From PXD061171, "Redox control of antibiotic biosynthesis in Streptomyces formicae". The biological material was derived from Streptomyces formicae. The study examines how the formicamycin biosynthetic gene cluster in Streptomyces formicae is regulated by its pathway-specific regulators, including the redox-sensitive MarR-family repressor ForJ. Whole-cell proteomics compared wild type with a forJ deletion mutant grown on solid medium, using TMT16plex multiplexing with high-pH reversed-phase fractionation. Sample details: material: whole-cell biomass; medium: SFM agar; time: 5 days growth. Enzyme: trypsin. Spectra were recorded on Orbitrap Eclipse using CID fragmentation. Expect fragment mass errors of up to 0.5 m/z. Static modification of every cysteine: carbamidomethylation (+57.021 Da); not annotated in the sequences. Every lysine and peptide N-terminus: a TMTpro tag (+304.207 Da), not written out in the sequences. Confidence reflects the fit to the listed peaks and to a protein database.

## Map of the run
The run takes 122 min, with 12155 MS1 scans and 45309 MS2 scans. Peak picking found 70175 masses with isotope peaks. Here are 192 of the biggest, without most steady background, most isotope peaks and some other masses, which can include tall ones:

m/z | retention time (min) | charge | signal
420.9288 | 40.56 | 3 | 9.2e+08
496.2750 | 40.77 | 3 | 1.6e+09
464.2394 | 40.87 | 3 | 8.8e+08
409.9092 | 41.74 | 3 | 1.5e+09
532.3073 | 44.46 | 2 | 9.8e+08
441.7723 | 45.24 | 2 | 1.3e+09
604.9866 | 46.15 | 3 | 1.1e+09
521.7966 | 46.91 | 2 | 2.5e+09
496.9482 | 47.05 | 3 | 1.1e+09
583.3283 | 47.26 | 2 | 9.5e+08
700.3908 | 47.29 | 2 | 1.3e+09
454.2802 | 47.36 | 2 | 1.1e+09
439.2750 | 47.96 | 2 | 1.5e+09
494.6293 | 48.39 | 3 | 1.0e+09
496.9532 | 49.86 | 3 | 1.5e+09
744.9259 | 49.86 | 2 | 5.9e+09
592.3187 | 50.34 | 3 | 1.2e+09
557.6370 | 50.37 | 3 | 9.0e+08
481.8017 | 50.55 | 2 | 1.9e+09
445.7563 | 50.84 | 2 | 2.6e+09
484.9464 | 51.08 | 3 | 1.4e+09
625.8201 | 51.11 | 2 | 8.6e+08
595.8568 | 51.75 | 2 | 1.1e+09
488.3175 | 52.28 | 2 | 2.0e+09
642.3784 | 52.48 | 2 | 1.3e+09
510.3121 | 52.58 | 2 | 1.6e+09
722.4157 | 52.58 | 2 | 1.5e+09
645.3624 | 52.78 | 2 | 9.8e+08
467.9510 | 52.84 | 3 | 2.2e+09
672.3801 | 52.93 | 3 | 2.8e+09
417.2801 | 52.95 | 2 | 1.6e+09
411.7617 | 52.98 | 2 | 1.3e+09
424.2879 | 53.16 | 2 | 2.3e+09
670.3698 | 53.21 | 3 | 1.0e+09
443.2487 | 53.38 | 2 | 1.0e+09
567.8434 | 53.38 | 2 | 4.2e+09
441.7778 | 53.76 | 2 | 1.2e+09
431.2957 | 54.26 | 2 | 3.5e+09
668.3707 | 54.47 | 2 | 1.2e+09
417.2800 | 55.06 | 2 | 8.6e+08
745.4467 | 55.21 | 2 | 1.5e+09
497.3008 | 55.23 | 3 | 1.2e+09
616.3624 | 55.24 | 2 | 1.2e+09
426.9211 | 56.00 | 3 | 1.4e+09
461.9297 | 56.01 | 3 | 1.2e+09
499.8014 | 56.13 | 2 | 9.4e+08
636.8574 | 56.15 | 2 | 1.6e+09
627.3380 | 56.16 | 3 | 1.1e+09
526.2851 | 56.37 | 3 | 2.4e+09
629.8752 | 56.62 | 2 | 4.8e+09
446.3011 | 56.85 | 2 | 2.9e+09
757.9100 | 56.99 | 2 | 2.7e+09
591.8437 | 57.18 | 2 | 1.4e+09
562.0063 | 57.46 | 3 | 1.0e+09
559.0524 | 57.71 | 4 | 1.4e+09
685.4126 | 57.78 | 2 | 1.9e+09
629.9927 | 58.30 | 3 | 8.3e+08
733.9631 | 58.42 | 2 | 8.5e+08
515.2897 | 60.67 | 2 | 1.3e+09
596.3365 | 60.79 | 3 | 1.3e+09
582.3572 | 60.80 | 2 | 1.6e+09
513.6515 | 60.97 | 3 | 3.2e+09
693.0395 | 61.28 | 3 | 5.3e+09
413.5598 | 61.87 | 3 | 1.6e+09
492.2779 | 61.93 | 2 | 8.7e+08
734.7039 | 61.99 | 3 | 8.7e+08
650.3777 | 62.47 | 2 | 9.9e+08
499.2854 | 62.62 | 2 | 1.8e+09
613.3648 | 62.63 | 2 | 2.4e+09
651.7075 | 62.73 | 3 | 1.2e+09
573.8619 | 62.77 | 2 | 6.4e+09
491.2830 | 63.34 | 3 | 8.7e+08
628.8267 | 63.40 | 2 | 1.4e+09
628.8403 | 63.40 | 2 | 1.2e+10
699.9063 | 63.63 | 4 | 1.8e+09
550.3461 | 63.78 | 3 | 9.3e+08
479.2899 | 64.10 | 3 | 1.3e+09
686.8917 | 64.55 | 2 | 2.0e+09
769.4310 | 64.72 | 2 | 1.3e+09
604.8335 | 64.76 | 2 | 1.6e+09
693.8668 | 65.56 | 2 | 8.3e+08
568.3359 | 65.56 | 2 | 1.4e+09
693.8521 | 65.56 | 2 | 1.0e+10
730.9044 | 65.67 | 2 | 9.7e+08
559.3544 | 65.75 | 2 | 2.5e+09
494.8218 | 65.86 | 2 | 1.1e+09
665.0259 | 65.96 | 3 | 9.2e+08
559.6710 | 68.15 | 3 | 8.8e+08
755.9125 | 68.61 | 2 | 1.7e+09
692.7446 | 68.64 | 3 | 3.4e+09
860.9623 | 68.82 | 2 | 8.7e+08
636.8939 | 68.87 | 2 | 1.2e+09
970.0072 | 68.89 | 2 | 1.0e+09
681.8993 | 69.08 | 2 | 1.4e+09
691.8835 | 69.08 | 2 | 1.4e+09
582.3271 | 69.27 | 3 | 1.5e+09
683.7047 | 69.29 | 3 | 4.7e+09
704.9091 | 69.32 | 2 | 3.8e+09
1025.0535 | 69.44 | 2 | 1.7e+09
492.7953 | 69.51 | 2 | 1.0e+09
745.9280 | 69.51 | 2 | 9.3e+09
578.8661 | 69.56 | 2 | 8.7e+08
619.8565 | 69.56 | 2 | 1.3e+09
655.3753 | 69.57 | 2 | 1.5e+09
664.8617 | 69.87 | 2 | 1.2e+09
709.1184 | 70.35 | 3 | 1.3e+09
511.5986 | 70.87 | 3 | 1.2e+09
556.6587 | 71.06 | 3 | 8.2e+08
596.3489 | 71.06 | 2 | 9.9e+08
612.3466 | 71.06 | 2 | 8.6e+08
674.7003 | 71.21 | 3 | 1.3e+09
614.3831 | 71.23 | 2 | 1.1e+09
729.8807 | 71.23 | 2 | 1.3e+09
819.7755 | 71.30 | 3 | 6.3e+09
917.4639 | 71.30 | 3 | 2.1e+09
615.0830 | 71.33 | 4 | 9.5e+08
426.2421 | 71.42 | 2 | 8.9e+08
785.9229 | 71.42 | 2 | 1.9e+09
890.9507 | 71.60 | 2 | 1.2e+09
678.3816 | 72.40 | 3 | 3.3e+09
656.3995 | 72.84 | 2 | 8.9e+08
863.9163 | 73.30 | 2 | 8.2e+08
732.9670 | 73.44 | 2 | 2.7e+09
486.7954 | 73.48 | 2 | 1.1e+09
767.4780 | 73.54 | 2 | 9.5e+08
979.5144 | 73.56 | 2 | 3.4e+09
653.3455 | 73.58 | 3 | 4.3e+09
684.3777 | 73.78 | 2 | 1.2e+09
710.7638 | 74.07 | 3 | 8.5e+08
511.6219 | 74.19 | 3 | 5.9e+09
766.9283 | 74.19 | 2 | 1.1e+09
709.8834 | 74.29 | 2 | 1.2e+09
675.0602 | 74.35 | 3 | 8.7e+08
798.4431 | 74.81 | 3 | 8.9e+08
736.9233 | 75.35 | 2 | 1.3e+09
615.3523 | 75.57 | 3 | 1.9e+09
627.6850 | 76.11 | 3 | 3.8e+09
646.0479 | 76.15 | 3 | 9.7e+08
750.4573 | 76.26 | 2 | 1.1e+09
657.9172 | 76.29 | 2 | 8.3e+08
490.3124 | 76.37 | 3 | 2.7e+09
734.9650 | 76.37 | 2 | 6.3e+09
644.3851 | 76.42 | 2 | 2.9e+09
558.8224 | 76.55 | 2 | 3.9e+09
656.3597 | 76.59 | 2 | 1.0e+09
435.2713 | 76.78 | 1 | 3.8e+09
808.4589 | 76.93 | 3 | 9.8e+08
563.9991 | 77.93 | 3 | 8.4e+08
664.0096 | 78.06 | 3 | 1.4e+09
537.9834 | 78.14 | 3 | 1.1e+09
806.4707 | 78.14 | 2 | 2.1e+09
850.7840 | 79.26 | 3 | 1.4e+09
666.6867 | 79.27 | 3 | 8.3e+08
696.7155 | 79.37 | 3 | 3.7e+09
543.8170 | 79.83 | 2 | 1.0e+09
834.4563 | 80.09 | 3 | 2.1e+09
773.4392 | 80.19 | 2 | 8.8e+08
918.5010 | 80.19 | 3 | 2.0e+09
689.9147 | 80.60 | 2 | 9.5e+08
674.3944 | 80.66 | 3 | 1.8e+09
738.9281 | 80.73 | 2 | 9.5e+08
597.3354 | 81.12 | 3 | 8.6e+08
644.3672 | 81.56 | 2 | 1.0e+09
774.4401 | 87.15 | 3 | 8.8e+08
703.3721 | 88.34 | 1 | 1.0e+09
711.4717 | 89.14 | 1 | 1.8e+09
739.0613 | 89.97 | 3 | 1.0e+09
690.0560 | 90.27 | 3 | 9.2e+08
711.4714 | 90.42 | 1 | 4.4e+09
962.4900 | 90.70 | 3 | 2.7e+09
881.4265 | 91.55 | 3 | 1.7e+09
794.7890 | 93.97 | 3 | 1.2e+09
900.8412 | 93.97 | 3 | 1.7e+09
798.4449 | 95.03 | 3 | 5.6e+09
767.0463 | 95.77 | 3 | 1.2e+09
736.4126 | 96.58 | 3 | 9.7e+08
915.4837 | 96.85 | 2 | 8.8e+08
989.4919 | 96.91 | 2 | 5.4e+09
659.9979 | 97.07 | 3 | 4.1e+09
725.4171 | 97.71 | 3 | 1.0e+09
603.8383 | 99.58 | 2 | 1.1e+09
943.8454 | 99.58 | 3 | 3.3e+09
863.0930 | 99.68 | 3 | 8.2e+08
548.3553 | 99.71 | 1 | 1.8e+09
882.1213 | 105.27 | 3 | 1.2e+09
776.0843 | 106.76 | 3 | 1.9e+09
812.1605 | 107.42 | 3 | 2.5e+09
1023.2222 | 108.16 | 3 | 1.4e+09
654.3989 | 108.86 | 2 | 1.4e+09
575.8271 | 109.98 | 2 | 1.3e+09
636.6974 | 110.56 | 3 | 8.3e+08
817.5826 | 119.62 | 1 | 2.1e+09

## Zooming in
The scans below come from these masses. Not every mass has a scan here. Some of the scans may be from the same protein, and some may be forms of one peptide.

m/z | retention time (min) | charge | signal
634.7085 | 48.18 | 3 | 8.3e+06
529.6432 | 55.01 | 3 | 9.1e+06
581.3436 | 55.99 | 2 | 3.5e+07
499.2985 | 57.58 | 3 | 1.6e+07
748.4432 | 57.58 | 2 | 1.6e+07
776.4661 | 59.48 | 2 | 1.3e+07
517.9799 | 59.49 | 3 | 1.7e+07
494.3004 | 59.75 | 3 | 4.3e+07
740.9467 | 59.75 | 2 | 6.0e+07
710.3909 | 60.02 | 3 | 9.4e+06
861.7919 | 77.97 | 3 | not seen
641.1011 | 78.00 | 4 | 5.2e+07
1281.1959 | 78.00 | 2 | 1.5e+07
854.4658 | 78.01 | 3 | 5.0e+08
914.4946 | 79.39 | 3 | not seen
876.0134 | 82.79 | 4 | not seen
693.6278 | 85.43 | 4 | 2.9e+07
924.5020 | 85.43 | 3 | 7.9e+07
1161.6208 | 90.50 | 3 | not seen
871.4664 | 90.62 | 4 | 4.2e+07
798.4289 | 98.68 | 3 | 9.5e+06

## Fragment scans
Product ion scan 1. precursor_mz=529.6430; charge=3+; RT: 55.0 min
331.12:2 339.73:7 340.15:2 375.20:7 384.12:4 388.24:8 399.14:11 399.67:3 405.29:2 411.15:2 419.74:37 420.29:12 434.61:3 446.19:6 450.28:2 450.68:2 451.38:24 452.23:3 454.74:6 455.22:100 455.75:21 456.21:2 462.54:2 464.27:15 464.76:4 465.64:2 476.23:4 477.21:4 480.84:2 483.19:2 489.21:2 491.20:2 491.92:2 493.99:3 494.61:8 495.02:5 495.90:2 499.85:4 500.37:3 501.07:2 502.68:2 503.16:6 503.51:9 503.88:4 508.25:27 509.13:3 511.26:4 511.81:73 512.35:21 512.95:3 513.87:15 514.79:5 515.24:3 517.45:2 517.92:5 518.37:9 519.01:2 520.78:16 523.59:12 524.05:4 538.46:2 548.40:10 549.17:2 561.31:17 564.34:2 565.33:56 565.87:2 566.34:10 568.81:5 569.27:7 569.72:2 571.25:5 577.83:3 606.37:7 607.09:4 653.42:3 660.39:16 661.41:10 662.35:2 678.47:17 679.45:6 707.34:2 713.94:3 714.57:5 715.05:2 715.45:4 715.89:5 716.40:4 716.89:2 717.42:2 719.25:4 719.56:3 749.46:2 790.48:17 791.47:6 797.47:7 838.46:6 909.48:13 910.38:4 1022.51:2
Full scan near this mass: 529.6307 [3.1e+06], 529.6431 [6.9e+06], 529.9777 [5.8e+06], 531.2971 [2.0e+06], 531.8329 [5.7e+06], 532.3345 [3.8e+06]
Rank 1: GAGYNAALNK
Match confidence: 99%
Competing matches: -
Explained peaks:
b6++ 419.74
y1 451.38
y1 iso1 452.23
b7++ 455.22
b8++ 511.81
y2-NH3 548.40
y2 565.33
b4 653.42
y3-H2O 660.39
y3 678.47
y3 iso1 679.45
b6 838.46
b7 909.48
b7 iso1 910.38

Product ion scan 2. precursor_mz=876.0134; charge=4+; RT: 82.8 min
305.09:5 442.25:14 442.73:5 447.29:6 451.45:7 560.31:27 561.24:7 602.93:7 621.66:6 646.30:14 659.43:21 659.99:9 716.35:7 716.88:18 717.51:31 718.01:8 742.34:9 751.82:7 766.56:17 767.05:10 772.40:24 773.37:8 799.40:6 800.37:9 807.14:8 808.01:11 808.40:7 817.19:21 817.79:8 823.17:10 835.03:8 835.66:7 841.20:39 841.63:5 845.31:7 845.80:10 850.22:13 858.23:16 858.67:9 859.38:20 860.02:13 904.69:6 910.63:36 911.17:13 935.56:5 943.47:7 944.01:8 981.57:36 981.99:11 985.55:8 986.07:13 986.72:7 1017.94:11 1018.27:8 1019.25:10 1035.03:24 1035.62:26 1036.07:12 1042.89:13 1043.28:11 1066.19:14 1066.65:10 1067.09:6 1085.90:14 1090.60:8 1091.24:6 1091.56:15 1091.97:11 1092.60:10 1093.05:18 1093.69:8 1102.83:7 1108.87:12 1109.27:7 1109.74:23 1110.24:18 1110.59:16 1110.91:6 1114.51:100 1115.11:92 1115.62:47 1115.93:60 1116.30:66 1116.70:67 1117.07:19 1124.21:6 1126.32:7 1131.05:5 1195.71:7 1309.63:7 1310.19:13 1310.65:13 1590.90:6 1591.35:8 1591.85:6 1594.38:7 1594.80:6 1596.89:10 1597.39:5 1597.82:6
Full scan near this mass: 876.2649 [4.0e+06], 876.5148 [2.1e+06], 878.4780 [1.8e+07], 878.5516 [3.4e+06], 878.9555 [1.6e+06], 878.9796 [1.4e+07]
Rank 1: AALPDKIDVTISANLEENDKK
Match confidence: 99%
Competing matches: -
Explained peaks:
b2 447.29
y1 451.45
b3 560.31
b3 iso1 561.24
b6++ 602.93
b7++ 659.43
b8++ 716.88
b9++ or y15+++ 766.56
b5 772.40
b5 iso1 773.37
b10-H2O++ 808.01
b10++ 817.19
y9++ 835.03
y16+++ 910.63
y18+++ 981.57
y12++ 985.55
b20+++ 1017.94
y19+++ 1019.25
y13++ 1035.03
y20+++ 1042.89
b15++ 1066.19
y14++ 1093.05
b19++ 1310.19

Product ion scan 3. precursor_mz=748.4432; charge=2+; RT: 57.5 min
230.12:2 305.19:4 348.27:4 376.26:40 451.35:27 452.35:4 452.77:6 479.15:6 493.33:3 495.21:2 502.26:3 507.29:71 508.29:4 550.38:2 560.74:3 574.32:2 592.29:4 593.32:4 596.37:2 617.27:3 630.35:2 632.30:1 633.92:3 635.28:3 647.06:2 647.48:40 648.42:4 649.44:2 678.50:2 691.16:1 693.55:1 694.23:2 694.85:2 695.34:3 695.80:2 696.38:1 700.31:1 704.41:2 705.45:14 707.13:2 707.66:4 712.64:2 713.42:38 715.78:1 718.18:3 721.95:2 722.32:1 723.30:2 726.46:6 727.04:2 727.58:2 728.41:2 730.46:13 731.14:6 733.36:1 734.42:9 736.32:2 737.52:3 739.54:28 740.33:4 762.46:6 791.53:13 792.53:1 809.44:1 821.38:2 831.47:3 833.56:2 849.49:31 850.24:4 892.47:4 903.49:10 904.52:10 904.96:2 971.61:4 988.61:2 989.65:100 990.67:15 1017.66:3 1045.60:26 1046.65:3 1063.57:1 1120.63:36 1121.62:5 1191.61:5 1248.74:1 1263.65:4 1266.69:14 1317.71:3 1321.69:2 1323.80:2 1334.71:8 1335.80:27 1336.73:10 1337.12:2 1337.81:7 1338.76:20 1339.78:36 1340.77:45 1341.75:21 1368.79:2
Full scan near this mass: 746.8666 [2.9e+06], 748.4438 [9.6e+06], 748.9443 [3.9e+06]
Rank 1: AMPTGSPVK
Match confidence: 99%
Competing matches: -
Explained peaks:
a1 348.27
b1 376.26
y1 451.35
y1 iso1 452.35
b2 507.29
b2 iso1 508.29
y2 550.38
y3-NH3 630.35
y3 647.48
y3 iso1 648.42
b4 705.45
y4 734.42
precursor-H2O++ 739.54
b5 762.46
y5 791.53
y5 iso1 792.53
b6-H2O 831.47
b6 849.49
y6 892.47
y7-H2O 971.61
y7 989.65
y7 iso1 990.67
b8 1045.60
b8 iso1 1046.65
y8 1120.63
y8 iso1 1121.62

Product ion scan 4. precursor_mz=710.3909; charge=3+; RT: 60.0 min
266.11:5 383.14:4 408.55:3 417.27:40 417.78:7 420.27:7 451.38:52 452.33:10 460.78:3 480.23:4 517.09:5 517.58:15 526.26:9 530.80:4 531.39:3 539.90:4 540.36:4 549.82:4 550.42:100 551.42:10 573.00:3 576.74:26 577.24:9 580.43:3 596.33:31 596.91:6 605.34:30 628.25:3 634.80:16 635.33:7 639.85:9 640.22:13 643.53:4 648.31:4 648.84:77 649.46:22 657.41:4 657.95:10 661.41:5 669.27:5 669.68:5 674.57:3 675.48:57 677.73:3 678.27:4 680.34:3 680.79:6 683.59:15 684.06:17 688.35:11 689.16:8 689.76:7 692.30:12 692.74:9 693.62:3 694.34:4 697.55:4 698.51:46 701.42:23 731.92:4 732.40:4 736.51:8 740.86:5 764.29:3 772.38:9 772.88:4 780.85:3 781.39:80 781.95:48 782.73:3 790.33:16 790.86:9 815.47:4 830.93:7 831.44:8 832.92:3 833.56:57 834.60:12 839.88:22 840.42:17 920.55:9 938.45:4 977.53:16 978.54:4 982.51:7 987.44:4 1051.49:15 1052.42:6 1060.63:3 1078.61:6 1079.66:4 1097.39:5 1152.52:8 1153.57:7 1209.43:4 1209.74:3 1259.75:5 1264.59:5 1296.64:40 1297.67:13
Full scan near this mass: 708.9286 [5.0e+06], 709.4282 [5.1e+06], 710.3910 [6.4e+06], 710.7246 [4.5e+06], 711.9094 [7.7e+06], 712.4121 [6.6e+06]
Rank 1: DGADTSSITGSPSVVK
Match confidence: 99%
Competing matches: -
Explained peaks:
y5++ 417.27
b1 420.27
y1 451.38
y1 iso1 452.33
b8++ 526.26
y8++ 539.90
y2 550.42
y2 iso1 551.42
b9++ 576.74
y9++ 596.33
b10++ 605.34
y10++ or b11-H2O++ 639.85
b11++ 648.84
y3 649.46
y11++ 683.59
b12-H2O++ 688.35
y4 736.51
b13++ 740.86
b5 764.29
b14-H2O++ 781.39
b14++ 790.33
y5 833.56
y5 iso1 834.60
b15++ 839.88
y6 920.55
b7 938.45
y7 977.53
y7 iso1 978.54
b8 1051.49
b8 iso1 1052.42
y8 1078.61
y8 iso1 1079.66
b9 1152.52
b9 iso1 1153.57
b10 1209.74
b11 1296.64
b11 iso1 1297.67

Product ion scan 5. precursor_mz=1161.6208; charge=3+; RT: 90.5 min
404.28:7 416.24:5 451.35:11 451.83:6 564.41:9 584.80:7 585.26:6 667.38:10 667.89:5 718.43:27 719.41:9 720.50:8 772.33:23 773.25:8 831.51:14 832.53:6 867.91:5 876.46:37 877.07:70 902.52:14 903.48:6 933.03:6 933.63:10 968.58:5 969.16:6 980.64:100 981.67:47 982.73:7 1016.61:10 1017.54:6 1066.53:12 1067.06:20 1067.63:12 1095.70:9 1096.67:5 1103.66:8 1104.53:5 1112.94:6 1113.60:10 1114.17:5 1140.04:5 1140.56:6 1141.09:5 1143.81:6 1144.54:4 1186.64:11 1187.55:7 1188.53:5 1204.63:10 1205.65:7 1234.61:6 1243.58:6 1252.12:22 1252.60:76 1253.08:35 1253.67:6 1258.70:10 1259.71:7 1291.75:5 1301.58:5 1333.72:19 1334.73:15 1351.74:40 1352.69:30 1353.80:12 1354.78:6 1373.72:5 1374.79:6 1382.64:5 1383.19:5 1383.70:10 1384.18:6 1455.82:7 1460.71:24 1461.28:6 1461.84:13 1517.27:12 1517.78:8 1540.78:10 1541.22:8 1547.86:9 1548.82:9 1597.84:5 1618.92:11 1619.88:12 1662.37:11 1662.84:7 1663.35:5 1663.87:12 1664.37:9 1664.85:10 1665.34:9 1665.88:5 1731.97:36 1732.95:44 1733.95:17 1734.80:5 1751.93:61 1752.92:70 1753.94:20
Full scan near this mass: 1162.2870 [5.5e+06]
Rank 1: VAAGDIANSTFPVAIPGHSDYDPYGVLK
Match confidence: 99%
Competing matches: -
Explained peaks:
b1 404.28
y1 451.35
y2 564.41
b5 718.43
b5 iso1 719.41
y4 720.50
b6 831.51
b6 iso1 832.53
y13++ 876.46
b7 902.52
b7 iso1 903.48
y14++ 933.03
y15++ 968.58
y6 980.64
y6 iso1 981.67
b8 1016.61
b8 iso1 1017.54
y17++ 1067.06
y7 1095.70
y7 iso1 1096.67
b9 1103.66
b9 iso1 1104.53
y18++ 1140.04
b10-H2O 1186.64
b10 1204.63
b10 iso1 1205.65
b22++ 1252.60
y8 1258.70
y8 iso1 1259.71
b11-H2O 1333.72
b11 1351.74
b11 iso1 1352.69
y9 1373.72
y23++ 1383.70
y10 or b26++ 1460.71
b27++ 1517.27
y27++ 1540.78
b13 1547.86
b13 iso1 1548.82
y11 1597.84
b14 1618.92
b14 iso1 1619.88
b15 1731.97
b15 iso1 1732.95
y13 1751.93
y13 iso1 1752.92

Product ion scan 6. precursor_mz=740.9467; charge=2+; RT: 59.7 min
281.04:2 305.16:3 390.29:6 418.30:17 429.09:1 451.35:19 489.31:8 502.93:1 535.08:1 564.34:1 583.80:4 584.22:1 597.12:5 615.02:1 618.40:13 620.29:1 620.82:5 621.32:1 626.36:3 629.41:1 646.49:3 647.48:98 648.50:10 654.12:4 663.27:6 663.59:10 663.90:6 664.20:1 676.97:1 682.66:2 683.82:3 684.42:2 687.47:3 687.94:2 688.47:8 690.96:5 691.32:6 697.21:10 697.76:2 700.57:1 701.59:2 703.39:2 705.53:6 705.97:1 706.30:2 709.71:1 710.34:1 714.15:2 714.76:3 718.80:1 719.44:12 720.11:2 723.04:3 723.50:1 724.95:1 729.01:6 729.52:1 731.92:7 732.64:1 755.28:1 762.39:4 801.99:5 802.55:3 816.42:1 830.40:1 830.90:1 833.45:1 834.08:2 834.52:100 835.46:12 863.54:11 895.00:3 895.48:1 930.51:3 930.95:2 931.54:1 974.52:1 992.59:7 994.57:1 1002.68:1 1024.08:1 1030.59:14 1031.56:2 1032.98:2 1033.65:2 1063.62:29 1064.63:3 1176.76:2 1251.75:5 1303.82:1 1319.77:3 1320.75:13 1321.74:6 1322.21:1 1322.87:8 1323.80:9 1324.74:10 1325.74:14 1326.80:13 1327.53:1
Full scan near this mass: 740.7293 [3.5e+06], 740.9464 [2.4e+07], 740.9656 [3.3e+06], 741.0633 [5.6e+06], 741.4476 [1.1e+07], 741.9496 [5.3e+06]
Rank 1: IAETDPVK
Match confidence: 99%
Competing matches: -
Explained peaks:
a1 390.29
b1 418.30
y1 451.35
b2 489.31
b3 618.40
y3 647.48
y3 iso1 648.50
b4 719.44
precursor-H2O++ 731.92
y4 762.39
b5 834.52
b5 iso1 835.46
y5 863.54
y6 992.59
b7 1030.59
b7 iso1 1031.56
y7 1063.62
y7 iso1 1064.63

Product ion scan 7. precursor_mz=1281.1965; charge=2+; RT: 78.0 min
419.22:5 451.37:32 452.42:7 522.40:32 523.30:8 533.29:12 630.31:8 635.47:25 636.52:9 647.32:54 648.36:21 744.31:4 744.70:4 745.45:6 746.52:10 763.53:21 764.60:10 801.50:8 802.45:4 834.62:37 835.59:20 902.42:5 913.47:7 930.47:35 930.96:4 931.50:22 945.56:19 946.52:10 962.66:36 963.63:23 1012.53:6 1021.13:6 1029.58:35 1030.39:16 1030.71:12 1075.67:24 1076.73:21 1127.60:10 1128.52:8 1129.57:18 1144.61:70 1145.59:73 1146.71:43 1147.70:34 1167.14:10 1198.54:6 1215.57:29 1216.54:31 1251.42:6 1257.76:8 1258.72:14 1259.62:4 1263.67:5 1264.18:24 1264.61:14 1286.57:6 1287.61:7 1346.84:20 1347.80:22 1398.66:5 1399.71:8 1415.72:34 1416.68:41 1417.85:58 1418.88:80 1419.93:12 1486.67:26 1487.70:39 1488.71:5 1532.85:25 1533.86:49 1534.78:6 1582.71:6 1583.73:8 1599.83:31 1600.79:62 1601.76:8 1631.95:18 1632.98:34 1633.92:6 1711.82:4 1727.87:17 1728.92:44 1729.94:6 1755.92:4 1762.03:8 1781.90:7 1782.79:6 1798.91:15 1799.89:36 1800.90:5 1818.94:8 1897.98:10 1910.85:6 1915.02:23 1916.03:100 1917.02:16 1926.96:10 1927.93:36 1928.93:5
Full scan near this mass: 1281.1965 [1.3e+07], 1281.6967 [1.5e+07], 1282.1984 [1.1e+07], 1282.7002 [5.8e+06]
Rank 1: NNNPGEVDAAEALQAQLAK
Match confidence: 99%
Competing matches: -
Explained peaks:
b1 419.22
y1 451.37
y1 iso1 452.42
y2 522.40
y2 iso1 523.30
b2 533.29
b3-NH3 630.31
y3 635.47
y3 iso1 636.52
b3 647.32
b3 iso1 648.36
b4 744.31
y4-H2O 745.45
y4-NH3 746.52
y4 763.53
y4 iso1 764.60
b5 801.50
b5 iso1 802.45
y5 834.62
y5 iso1 835.59
a6 902.42
b6-NH3 913.47
b6 930.47
y6-NH3 945.56
y6-NH3 iso1 946.52
y6 962.66
y6 iso1 963.63
b7-NH3 1012.53
b7 1029.58
b7 iso1 1030.39
y7 1075.67
y7 iso1 1076.73
b8-NH3 1127.60
b8-NH3 iso1 1128.52
b8 1144.61
b9-NH3 1198.54
b9 1215.57
y9-H2O 1257.76
a10 or y9-NH3 1258.72
b10 1286.57
y10 1346.84
b11-NH3 1398.66
b11 1415.72
y11 1417.85
b12 1486.67
y12 1532.85
b13-NH3 1582.71
b13 1599.83
y13 1631.95
b14 1727.87
b15-NH3 1781.90
b15-NH3 iso1 1782.79
b15 1798.91
y16-NH3 1897.98
y16 1915.02
b16 1926.96

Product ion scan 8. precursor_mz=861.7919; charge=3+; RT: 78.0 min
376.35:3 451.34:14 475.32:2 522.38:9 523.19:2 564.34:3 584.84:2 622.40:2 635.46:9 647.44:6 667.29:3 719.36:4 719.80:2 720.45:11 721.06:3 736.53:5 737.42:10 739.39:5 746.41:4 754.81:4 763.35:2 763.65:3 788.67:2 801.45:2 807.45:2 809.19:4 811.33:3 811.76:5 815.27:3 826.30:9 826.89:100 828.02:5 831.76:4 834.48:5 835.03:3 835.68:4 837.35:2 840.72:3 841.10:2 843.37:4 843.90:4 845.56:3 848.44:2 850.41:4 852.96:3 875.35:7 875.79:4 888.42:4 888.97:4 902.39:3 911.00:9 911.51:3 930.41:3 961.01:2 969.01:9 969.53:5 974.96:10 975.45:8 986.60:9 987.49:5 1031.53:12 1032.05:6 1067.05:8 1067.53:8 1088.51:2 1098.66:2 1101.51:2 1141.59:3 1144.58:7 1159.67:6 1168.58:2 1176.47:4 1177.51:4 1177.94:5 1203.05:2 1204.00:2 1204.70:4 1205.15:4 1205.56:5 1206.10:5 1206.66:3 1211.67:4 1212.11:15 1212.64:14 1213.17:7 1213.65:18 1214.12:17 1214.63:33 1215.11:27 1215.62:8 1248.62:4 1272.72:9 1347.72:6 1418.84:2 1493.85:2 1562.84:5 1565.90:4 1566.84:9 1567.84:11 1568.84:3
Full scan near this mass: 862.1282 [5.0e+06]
Rank 1: none found

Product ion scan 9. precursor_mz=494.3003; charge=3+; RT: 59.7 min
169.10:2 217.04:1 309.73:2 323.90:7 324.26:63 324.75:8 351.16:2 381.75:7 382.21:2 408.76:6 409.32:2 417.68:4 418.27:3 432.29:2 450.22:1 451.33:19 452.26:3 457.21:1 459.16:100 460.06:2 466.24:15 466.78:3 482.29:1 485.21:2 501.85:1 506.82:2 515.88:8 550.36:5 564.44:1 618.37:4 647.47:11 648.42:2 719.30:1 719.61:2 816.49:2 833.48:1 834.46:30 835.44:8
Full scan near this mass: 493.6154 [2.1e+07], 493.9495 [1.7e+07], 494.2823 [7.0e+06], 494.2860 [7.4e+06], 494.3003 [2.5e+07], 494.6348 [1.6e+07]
Same neutral mass as scan 6, in a different charge state and at about the same time. Shared peaks include that scan's b1, b3, b5, y1 and y3.
Rank 1: IAETDPVK
Match confidence: 99%
Competing matches: -
Explained peaks:
b3++ 309.73
y3++ 324.26
y4++ 381.75
b5-H2O++ 408.76
b5++ 417.68
b1 418.27
y5++ 432.29
y1 451.33
y1 iso1 452.26
b6++ 466.24
b7++ 515.88
y2 550.36
b3 618.37
y3 647.47
y3 iso1 648.42
b5 834.46
b5 iso1 835.44

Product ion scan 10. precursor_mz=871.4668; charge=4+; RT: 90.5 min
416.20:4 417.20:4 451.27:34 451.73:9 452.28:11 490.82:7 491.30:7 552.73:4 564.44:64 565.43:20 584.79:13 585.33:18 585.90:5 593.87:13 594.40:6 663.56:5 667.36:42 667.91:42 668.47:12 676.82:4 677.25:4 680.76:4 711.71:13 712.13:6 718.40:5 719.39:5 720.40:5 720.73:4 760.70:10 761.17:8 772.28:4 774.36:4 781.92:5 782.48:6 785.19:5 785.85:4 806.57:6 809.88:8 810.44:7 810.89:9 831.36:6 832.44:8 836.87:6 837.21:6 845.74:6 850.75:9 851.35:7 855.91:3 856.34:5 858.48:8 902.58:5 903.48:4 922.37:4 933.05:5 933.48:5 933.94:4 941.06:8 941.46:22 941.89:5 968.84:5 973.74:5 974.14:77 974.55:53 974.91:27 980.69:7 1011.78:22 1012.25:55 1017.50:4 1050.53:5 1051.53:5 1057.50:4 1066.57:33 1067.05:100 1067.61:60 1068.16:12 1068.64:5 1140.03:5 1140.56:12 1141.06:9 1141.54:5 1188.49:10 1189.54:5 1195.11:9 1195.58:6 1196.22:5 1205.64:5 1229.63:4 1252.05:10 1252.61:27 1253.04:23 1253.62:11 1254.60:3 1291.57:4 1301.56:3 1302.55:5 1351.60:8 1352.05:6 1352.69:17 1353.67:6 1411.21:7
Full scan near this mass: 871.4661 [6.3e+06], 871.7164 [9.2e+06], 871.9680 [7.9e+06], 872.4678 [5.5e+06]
The same neutral mass as scan 5, at another charge and at about the same time. Recurring here: scan 5's b7, b11, b22++, y1, y2, y6, y14++ and y17++.
Rank 1: VAAGDIANSTFPVAIPGHSDYDPYGVLK
Match confidence: 99%
Competing matches: -
Explained peaks:
y1 451.27
y2 564.44
y2 iso1 565.43
b4-H2O 585.33
y3 663.56
y17+++ 711.71
b5 718.40
y18+++ 760.70
b14++ 809.88
b6 831.36
b7 902.58
y14++ 933.05
y6 980.69
b18++ 1012.25
y17++ 1067.05
y18++ 1140.56
b21++ 1195.11
b22++ 1252.61
b11 1351.60

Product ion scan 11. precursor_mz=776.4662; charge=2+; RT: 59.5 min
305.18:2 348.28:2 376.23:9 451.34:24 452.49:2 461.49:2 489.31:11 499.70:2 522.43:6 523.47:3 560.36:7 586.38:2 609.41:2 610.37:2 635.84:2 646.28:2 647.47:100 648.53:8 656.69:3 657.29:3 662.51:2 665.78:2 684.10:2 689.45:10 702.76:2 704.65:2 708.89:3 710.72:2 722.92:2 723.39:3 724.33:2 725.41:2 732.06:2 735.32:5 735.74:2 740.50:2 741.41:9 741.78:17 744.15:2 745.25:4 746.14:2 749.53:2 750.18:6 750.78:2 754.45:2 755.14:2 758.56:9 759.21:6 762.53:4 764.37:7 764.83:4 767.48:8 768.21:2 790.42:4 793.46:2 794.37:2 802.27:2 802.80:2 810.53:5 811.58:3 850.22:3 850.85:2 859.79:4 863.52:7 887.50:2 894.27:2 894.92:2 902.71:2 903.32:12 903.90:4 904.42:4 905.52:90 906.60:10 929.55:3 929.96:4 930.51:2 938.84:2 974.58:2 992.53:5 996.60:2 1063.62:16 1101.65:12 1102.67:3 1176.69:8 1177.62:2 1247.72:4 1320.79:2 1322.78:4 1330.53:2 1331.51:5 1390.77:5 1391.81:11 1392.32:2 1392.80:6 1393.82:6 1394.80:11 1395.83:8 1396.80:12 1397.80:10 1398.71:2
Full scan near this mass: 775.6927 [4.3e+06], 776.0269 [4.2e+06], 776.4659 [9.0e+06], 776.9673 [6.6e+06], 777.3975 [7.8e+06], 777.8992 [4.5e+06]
Against scan 9, the neutral mass is about 71.04 Da heavier. Recurring here: that scan's y1 and y3. Shifted by that mass: scan 9's b1 to 489.31 (b2 here), b3 to 689.45 (b4 here), b5 to 905.52 (b6 here).
Rank 1: AIAETDPVK
Match confidence: 99%
Competing matches: -
Explained peaks:
b1 376.23
y1 451.34
y1 iso1 452.49
b2 489.31
b3 560.36
y3 647.47
y3 iso1 648.53
b4 689.45
precursor-H2O++ 767.48
b5 790.42
y5 863.52
b6 905.52
b6 iso1 906.60
y6 992.53
y7 1063.62
b8 1101.65
b8 iso1 1102.67
y8 1176.69
y8 iso1 1177.62

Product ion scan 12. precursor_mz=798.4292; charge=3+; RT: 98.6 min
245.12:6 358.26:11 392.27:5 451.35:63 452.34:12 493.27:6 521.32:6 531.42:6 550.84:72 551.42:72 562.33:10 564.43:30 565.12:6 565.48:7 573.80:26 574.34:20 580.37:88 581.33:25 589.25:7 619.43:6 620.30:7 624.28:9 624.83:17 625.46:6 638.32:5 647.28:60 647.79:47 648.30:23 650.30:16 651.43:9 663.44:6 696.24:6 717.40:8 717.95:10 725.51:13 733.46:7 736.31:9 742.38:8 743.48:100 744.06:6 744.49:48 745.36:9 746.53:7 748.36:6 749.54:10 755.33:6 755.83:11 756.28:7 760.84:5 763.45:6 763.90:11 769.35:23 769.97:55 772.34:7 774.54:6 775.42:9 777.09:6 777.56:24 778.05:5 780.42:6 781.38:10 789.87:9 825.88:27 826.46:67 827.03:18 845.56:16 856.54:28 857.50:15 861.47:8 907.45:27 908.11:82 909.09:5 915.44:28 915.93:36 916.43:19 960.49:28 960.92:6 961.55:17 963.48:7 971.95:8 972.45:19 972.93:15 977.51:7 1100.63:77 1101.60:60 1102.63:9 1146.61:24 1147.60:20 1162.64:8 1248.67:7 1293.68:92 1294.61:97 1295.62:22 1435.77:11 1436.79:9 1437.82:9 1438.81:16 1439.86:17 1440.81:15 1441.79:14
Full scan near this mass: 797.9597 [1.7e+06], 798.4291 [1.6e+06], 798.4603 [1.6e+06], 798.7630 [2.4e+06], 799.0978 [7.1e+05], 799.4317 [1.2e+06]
Rank 1: ILDQADWM[+15.9949]PFLYEK
Match confidence: 99%
Competing matches: -
Explained peaks:
y1 451.35
y1 iso1 452.34
b2 531.42
y6++ 550.84
y2-H2O 562.33
b7++ 573.80
y2 580.37
y2 iso1 581.33
y7++ 624.83
b8-H2O++ 638.32
b8++ 647.28
y8++ 717.40
y3-H2O 725.51
y3 743.48
b10++ 769.35
b4 774.54
b11++ 825.88
b5 845.56
y4 856.54
y4 iso1 857.50
b12++ 907.45
b6 960.49
b13++ 971.95
y6 1100.63
y6 iso1 1101.60
b7 1146.61
b7 iso1 1147.60
b8 1293.68

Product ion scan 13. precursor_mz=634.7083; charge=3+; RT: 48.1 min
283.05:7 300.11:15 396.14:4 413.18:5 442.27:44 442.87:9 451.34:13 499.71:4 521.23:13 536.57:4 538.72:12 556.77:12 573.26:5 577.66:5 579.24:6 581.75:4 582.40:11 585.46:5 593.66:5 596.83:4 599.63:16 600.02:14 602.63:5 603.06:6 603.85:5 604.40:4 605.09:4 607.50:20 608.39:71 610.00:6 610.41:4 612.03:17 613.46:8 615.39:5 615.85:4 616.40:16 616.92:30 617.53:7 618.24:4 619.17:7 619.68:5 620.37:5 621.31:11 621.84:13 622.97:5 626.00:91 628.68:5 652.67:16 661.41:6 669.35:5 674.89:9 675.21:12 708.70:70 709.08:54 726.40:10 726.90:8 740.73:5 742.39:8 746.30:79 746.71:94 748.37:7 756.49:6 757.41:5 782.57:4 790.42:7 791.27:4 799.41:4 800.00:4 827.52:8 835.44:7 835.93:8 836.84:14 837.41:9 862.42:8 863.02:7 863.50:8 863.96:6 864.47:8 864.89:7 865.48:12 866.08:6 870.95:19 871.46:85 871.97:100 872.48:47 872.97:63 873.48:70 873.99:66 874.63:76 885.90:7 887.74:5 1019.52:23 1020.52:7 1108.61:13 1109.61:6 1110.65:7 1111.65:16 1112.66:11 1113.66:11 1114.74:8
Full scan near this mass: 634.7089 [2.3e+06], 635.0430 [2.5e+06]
Rank 1: NLEENDKK
Match confidence: 85%
Competing matches: -
Explained peaks:
y2++ 442.27
y1 451.34
y4++ 556.77
y5++ 621.84
b3 661.41
b7++ 726.40
y7++ 742.39
b4 790.42
b4 iso1 791.27
b6 1019.52
b6 iso1 1020.52

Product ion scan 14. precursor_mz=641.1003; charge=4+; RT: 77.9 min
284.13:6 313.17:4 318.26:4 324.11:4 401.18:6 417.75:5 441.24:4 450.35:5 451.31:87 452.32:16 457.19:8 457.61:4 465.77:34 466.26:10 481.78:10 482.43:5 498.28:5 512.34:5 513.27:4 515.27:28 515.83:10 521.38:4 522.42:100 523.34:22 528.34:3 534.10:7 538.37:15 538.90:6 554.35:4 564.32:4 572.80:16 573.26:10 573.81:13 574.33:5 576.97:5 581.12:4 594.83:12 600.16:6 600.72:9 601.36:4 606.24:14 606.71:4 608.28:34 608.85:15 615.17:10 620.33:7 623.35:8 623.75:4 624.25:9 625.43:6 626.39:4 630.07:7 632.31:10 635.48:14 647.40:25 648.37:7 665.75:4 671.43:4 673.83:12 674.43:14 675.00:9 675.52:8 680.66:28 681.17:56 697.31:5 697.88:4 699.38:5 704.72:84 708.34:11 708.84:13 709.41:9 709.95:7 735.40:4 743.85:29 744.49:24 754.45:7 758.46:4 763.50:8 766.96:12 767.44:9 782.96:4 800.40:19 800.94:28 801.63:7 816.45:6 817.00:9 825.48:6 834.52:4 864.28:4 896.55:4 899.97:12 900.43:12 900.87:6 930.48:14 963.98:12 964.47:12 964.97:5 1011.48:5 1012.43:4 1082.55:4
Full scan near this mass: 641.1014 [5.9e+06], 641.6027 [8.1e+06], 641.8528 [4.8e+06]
Same neutral mass as scan 7, in a different charge state and at about the same time. Recurring here: scan 7's b3, b4, b6, y1, y2, y3, y4 and y5.
Rank 1: NNNPGEVDAAEALQAQLAK
Match confidence: 99%
Competing matches: -
Explained peaks:
y1 451.31
y1 iso1 452.32
b6++ 465.77
b2-H2O or b7++ 515.27
y2 522.42
y2 iso1 523.34
y7++ 538.37
b9++ 608.28
y3 635.48
b3 647.40
b3 iso1 648.37
y10++ 673.83
b11++ 708.34
b12++ 743.85
b4 744.49
y4 763.50
y12++ 766.96
b13++ 800.40
y5 834.52
b15++ 899.97
b6 930.48
b16++ 964.47

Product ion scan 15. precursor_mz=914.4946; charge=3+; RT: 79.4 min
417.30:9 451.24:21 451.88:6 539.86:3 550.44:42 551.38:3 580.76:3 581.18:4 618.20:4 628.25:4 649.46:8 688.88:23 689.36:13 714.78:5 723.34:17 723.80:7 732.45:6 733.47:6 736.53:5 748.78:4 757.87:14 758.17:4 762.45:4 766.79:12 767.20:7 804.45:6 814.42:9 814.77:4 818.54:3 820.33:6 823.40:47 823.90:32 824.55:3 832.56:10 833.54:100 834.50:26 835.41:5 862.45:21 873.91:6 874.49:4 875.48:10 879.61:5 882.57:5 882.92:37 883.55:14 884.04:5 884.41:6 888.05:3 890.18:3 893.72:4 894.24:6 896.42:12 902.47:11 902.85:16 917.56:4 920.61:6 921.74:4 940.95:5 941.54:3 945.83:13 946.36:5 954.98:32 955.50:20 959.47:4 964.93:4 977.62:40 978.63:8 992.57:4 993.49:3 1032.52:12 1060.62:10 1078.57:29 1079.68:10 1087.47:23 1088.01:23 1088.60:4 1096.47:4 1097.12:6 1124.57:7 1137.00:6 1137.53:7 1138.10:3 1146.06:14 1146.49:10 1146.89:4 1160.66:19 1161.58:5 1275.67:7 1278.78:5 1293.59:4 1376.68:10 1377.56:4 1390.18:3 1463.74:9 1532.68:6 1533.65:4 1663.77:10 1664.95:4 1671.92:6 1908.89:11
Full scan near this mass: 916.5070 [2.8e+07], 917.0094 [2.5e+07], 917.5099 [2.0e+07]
Compared with scan 4, the neutral mass is about 612.31 Da heavier. The peaks in common include scan 4's y3, y4, y5, y5++, y6, y7, y8 and y8++. Moved by the same mass, divided by the ion's charge: that scan's b1 to 1032.52 (b7 here), b5 to 1376.68 (b11 here), b8 to 1663.77 (b14 here), b8++ to 832.56 (b14++ here), b9++ to 882.92 (b15++ here).
Rank 1: VDVDALDGADTSSITGSPSVVK
Match confidence: 99%
Competing matches: -
Explained peaks:
y5++ 417.30
y1 451.24
y8++ 539.86
y2 550.44
y2 iso1 551.38
y3 649.46
b11++ 688.88
b12-H2O++ 723.34
b12++ 732.45
y4 736.53
b13-H2O++ 766.79
b5 804.45
b14-H2O++ 823.40
b14++ 832.56
y5 833.54
y5 iso1 834.50
b15-H2O++ 873.91
b15++ 882.92
b16-H2O++ 902.47
b6 917.56
y6 920.61
y6 iso1 921.74
b17++ 954.98
y7 977.62
y7 iso1 978.63
b7 1032.52
y8-H2O 1060.62
y8 1078.57
y8 iso1 1079.68
b20-H2O++ 1087.47
b21++ 1146.06
b9 1160.66
b9 iso1 1161.58
b10 1275.67
y10 1278.78
b11 1376.68
b11 iso1 1377.56
b12 1463.74
b14 1663.77
b14 iso1 1664.95
b17 1908.89

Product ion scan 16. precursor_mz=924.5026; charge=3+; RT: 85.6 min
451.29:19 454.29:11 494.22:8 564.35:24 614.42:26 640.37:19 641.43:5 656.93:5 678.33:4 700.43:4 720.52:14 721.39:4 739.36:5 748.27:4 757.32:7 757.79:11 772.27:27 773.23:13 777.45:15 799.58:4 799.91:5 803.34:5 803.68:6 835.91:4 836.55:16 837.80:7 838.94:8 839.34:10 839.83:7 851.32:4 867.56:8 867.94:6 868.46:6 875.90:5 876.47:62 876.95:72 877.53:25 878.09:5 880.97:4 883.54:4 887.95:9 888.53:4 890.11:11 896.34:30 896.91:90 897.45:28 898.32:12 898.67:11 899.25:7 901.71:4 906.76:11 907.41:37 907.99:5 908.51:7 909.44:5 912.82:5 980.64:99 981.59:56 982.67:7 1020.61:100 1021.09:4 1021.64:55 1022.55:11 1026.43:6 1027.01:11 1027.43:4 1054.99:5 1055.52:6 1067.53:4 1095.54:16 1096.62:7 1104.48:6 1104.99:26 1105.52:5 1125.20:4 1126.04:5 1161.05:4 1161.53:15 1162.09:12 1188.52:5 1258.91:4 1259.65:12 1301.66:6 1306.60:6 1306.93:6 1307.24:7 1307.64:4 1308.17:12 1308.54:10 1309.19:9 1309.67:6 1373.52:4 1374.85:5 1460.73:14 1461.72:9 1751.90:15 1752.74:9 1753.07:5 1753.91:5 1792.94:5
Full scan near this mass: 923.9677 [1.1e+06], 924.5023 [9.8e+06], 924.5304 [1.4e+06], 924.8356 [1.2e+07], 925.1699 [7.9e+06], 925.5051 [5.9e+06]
Compared with scan 10, this peptide measures about 711.35 Da lighter. The peaks in common include that scan's y1, y2 and y6. Shifted by that mass, divided by the ion's charge: scan 10's b11 to 640.37 (b3 here), b14++ to 454.29 (b6++ here), b21++ to 839.34 (b13++ here), b22++ to 896.91 (b14++ here).
Rank 1: STFPVAIPGHSDYDPYGVLK
Match confidence: 99%
Competing matches: -
Explained peaks:
y1 451.29
b6++ 454.29
y2 564.35
b3 640.37
b3 iso1 641.43
y4 720.52
y4 iso1 721.39
b12++ 757.79
y11++ 799.58
b5 836.55
b13++ 839.34
y13++ 876.47
y5 883.54
b14++ 896.91
b6 907.41
y6 980.64
y6 iso1 981.59
b7 1020.61
b16++ 1026.43
b17++ 1054.99
y7 1095.54
y7 iso1 1096.62
b18++ 1104.99
b19++ 1161.53
y10 1460.73
y10 iso1 1461.72
y13 1751.90
y13 iso1 1752.74

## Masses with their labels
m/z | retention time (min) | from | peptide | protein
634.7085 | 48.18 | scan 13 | NLEENDKK | Oligopeptide ABC transporter, periplasmic oligopeptide-binding protein OppA (A0A291QGG7)
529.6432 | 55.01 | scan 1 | GAGYNAALNK | Oligopeptide ABC transporter, periplasmic oligopeptide-binding protein OppA (A0A291QGG7)
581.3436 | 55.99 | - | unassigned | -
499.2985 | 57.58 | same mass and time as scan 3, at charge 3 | AMPTGSPVK | Oligopeptide ABC transporter, periplasmic oligopeptide-binding protein OppA (A0A291QGG7)
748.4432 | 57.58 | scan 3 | AMPTGSPVK | Oligopeptide ABC transporter, periplasmic oligopeptide-binding protein OppA (A0A291QGG7)
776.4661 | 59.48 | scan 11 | AIAETDPVK | Oligopeptide ABC transporter, periplasmic oligopeptide-binding protein OppA (A0A291QGG7)
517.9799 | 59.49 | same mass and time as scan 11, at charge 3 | AIAETDPVK | Oligopeptide ABC transporter, periplasmic oligopeptide-binding protein OppA (A0A291QGG7)
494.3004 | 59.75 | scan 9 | IAETDPVK | Oligopeptide ABC transporter, periplasmic oligopeptide-binding protein OppA (A0A291QGG7)
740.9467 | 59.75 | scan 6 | IAETDPVK | Oligopeptide ABC transporter, periplasmic oligopeptide-binding protein OppA (A0A291QGG7)
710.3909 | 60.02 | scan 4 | DGADTSSITGSPSVVK | Oligopeptide ABC transporter, periplasmic oligopeptide-binding protein OppA (A0A291QGG7)
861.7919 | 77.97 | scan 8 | unassigned | -
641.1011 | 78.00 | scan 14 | NNNPGEVDAAEALQAQLAK | Oligopeptide ABC transporter, periplasmic oligopeptide-binding protein OppA (A0A291QGG7)
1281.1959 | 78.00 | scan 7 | NNNPGEVDAAEALQAQLAK | Oligopeptide ABC transporter, periplasmic oligopeptide-binding protein OppA (A0A291QGG7)
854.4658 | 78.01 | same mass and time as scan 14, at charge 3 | NNNPGEVDAAEALQAQLAK | Oligopeptide ABC transporter, periplasmic oligopeptide-binding protein OppA (A0A291QGG7)
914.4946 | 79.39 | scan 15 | VDVDALDGADTSSITGSPSVVK | Oligopeptide ABC transporter, periplasmic oligopeptide-binding protein OppA (A0A291QGG7)
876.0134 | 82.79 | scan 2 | AALPDKIDVTISANLEENDKK | Oligopeptide ABC transporter, periplasmic oligopeptide-binding protein OppA (A0A291QGG7)
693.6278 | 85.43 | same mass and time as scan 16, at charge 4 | STFPVAIPGHSDYDPYGVLK | Oligopeptide ABC transporter, periplasmic oligopeptide-binding protein OppA (A0A291QGG7)
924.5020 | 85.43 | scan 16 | STFPVAIPGHSDYDPYGVLK | Oligopeptide ABC transporter, periplasmic oligopeptide-binding protein OppA (A0A291QGG7)
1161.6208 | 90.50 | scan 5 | VAAGDIANSTFPVAIPGHSDYDPYGVLK | Oligopeptide ABC transporter, periplasmic oligopeptide-binding protein OppA (A0A291QGG7)
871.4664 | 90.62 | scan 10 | VAAGDIANSTFPVAIPGHSDYDPYGVLK | Oligopeptide ABC transporter, periplasmic oligopeptide-binding protein OppA (A0A291QGG7)
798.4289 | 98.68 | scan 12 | ILDQADWM[+15.9949]PFLYEK | Oligopeptide ABC transporter, periplasmic oligopeptide-binding protein OppA (A0A291QGG7)

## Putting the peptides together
- Scans 1, 2, 3, 4, 5, 6, 7, 9, 10, 11, 12, 13, 14, 15 and 16: 12 peptides of Oligopeptide ABC transporter, periplasmic oligopeptide-binding protein OppA (KY5_5630, A0A291QGG7). These scans cover residues 39-48, 212-220, 267-287, 364-391, 422-440, 445-466, 520-528 and 540-553 of its 584 residues.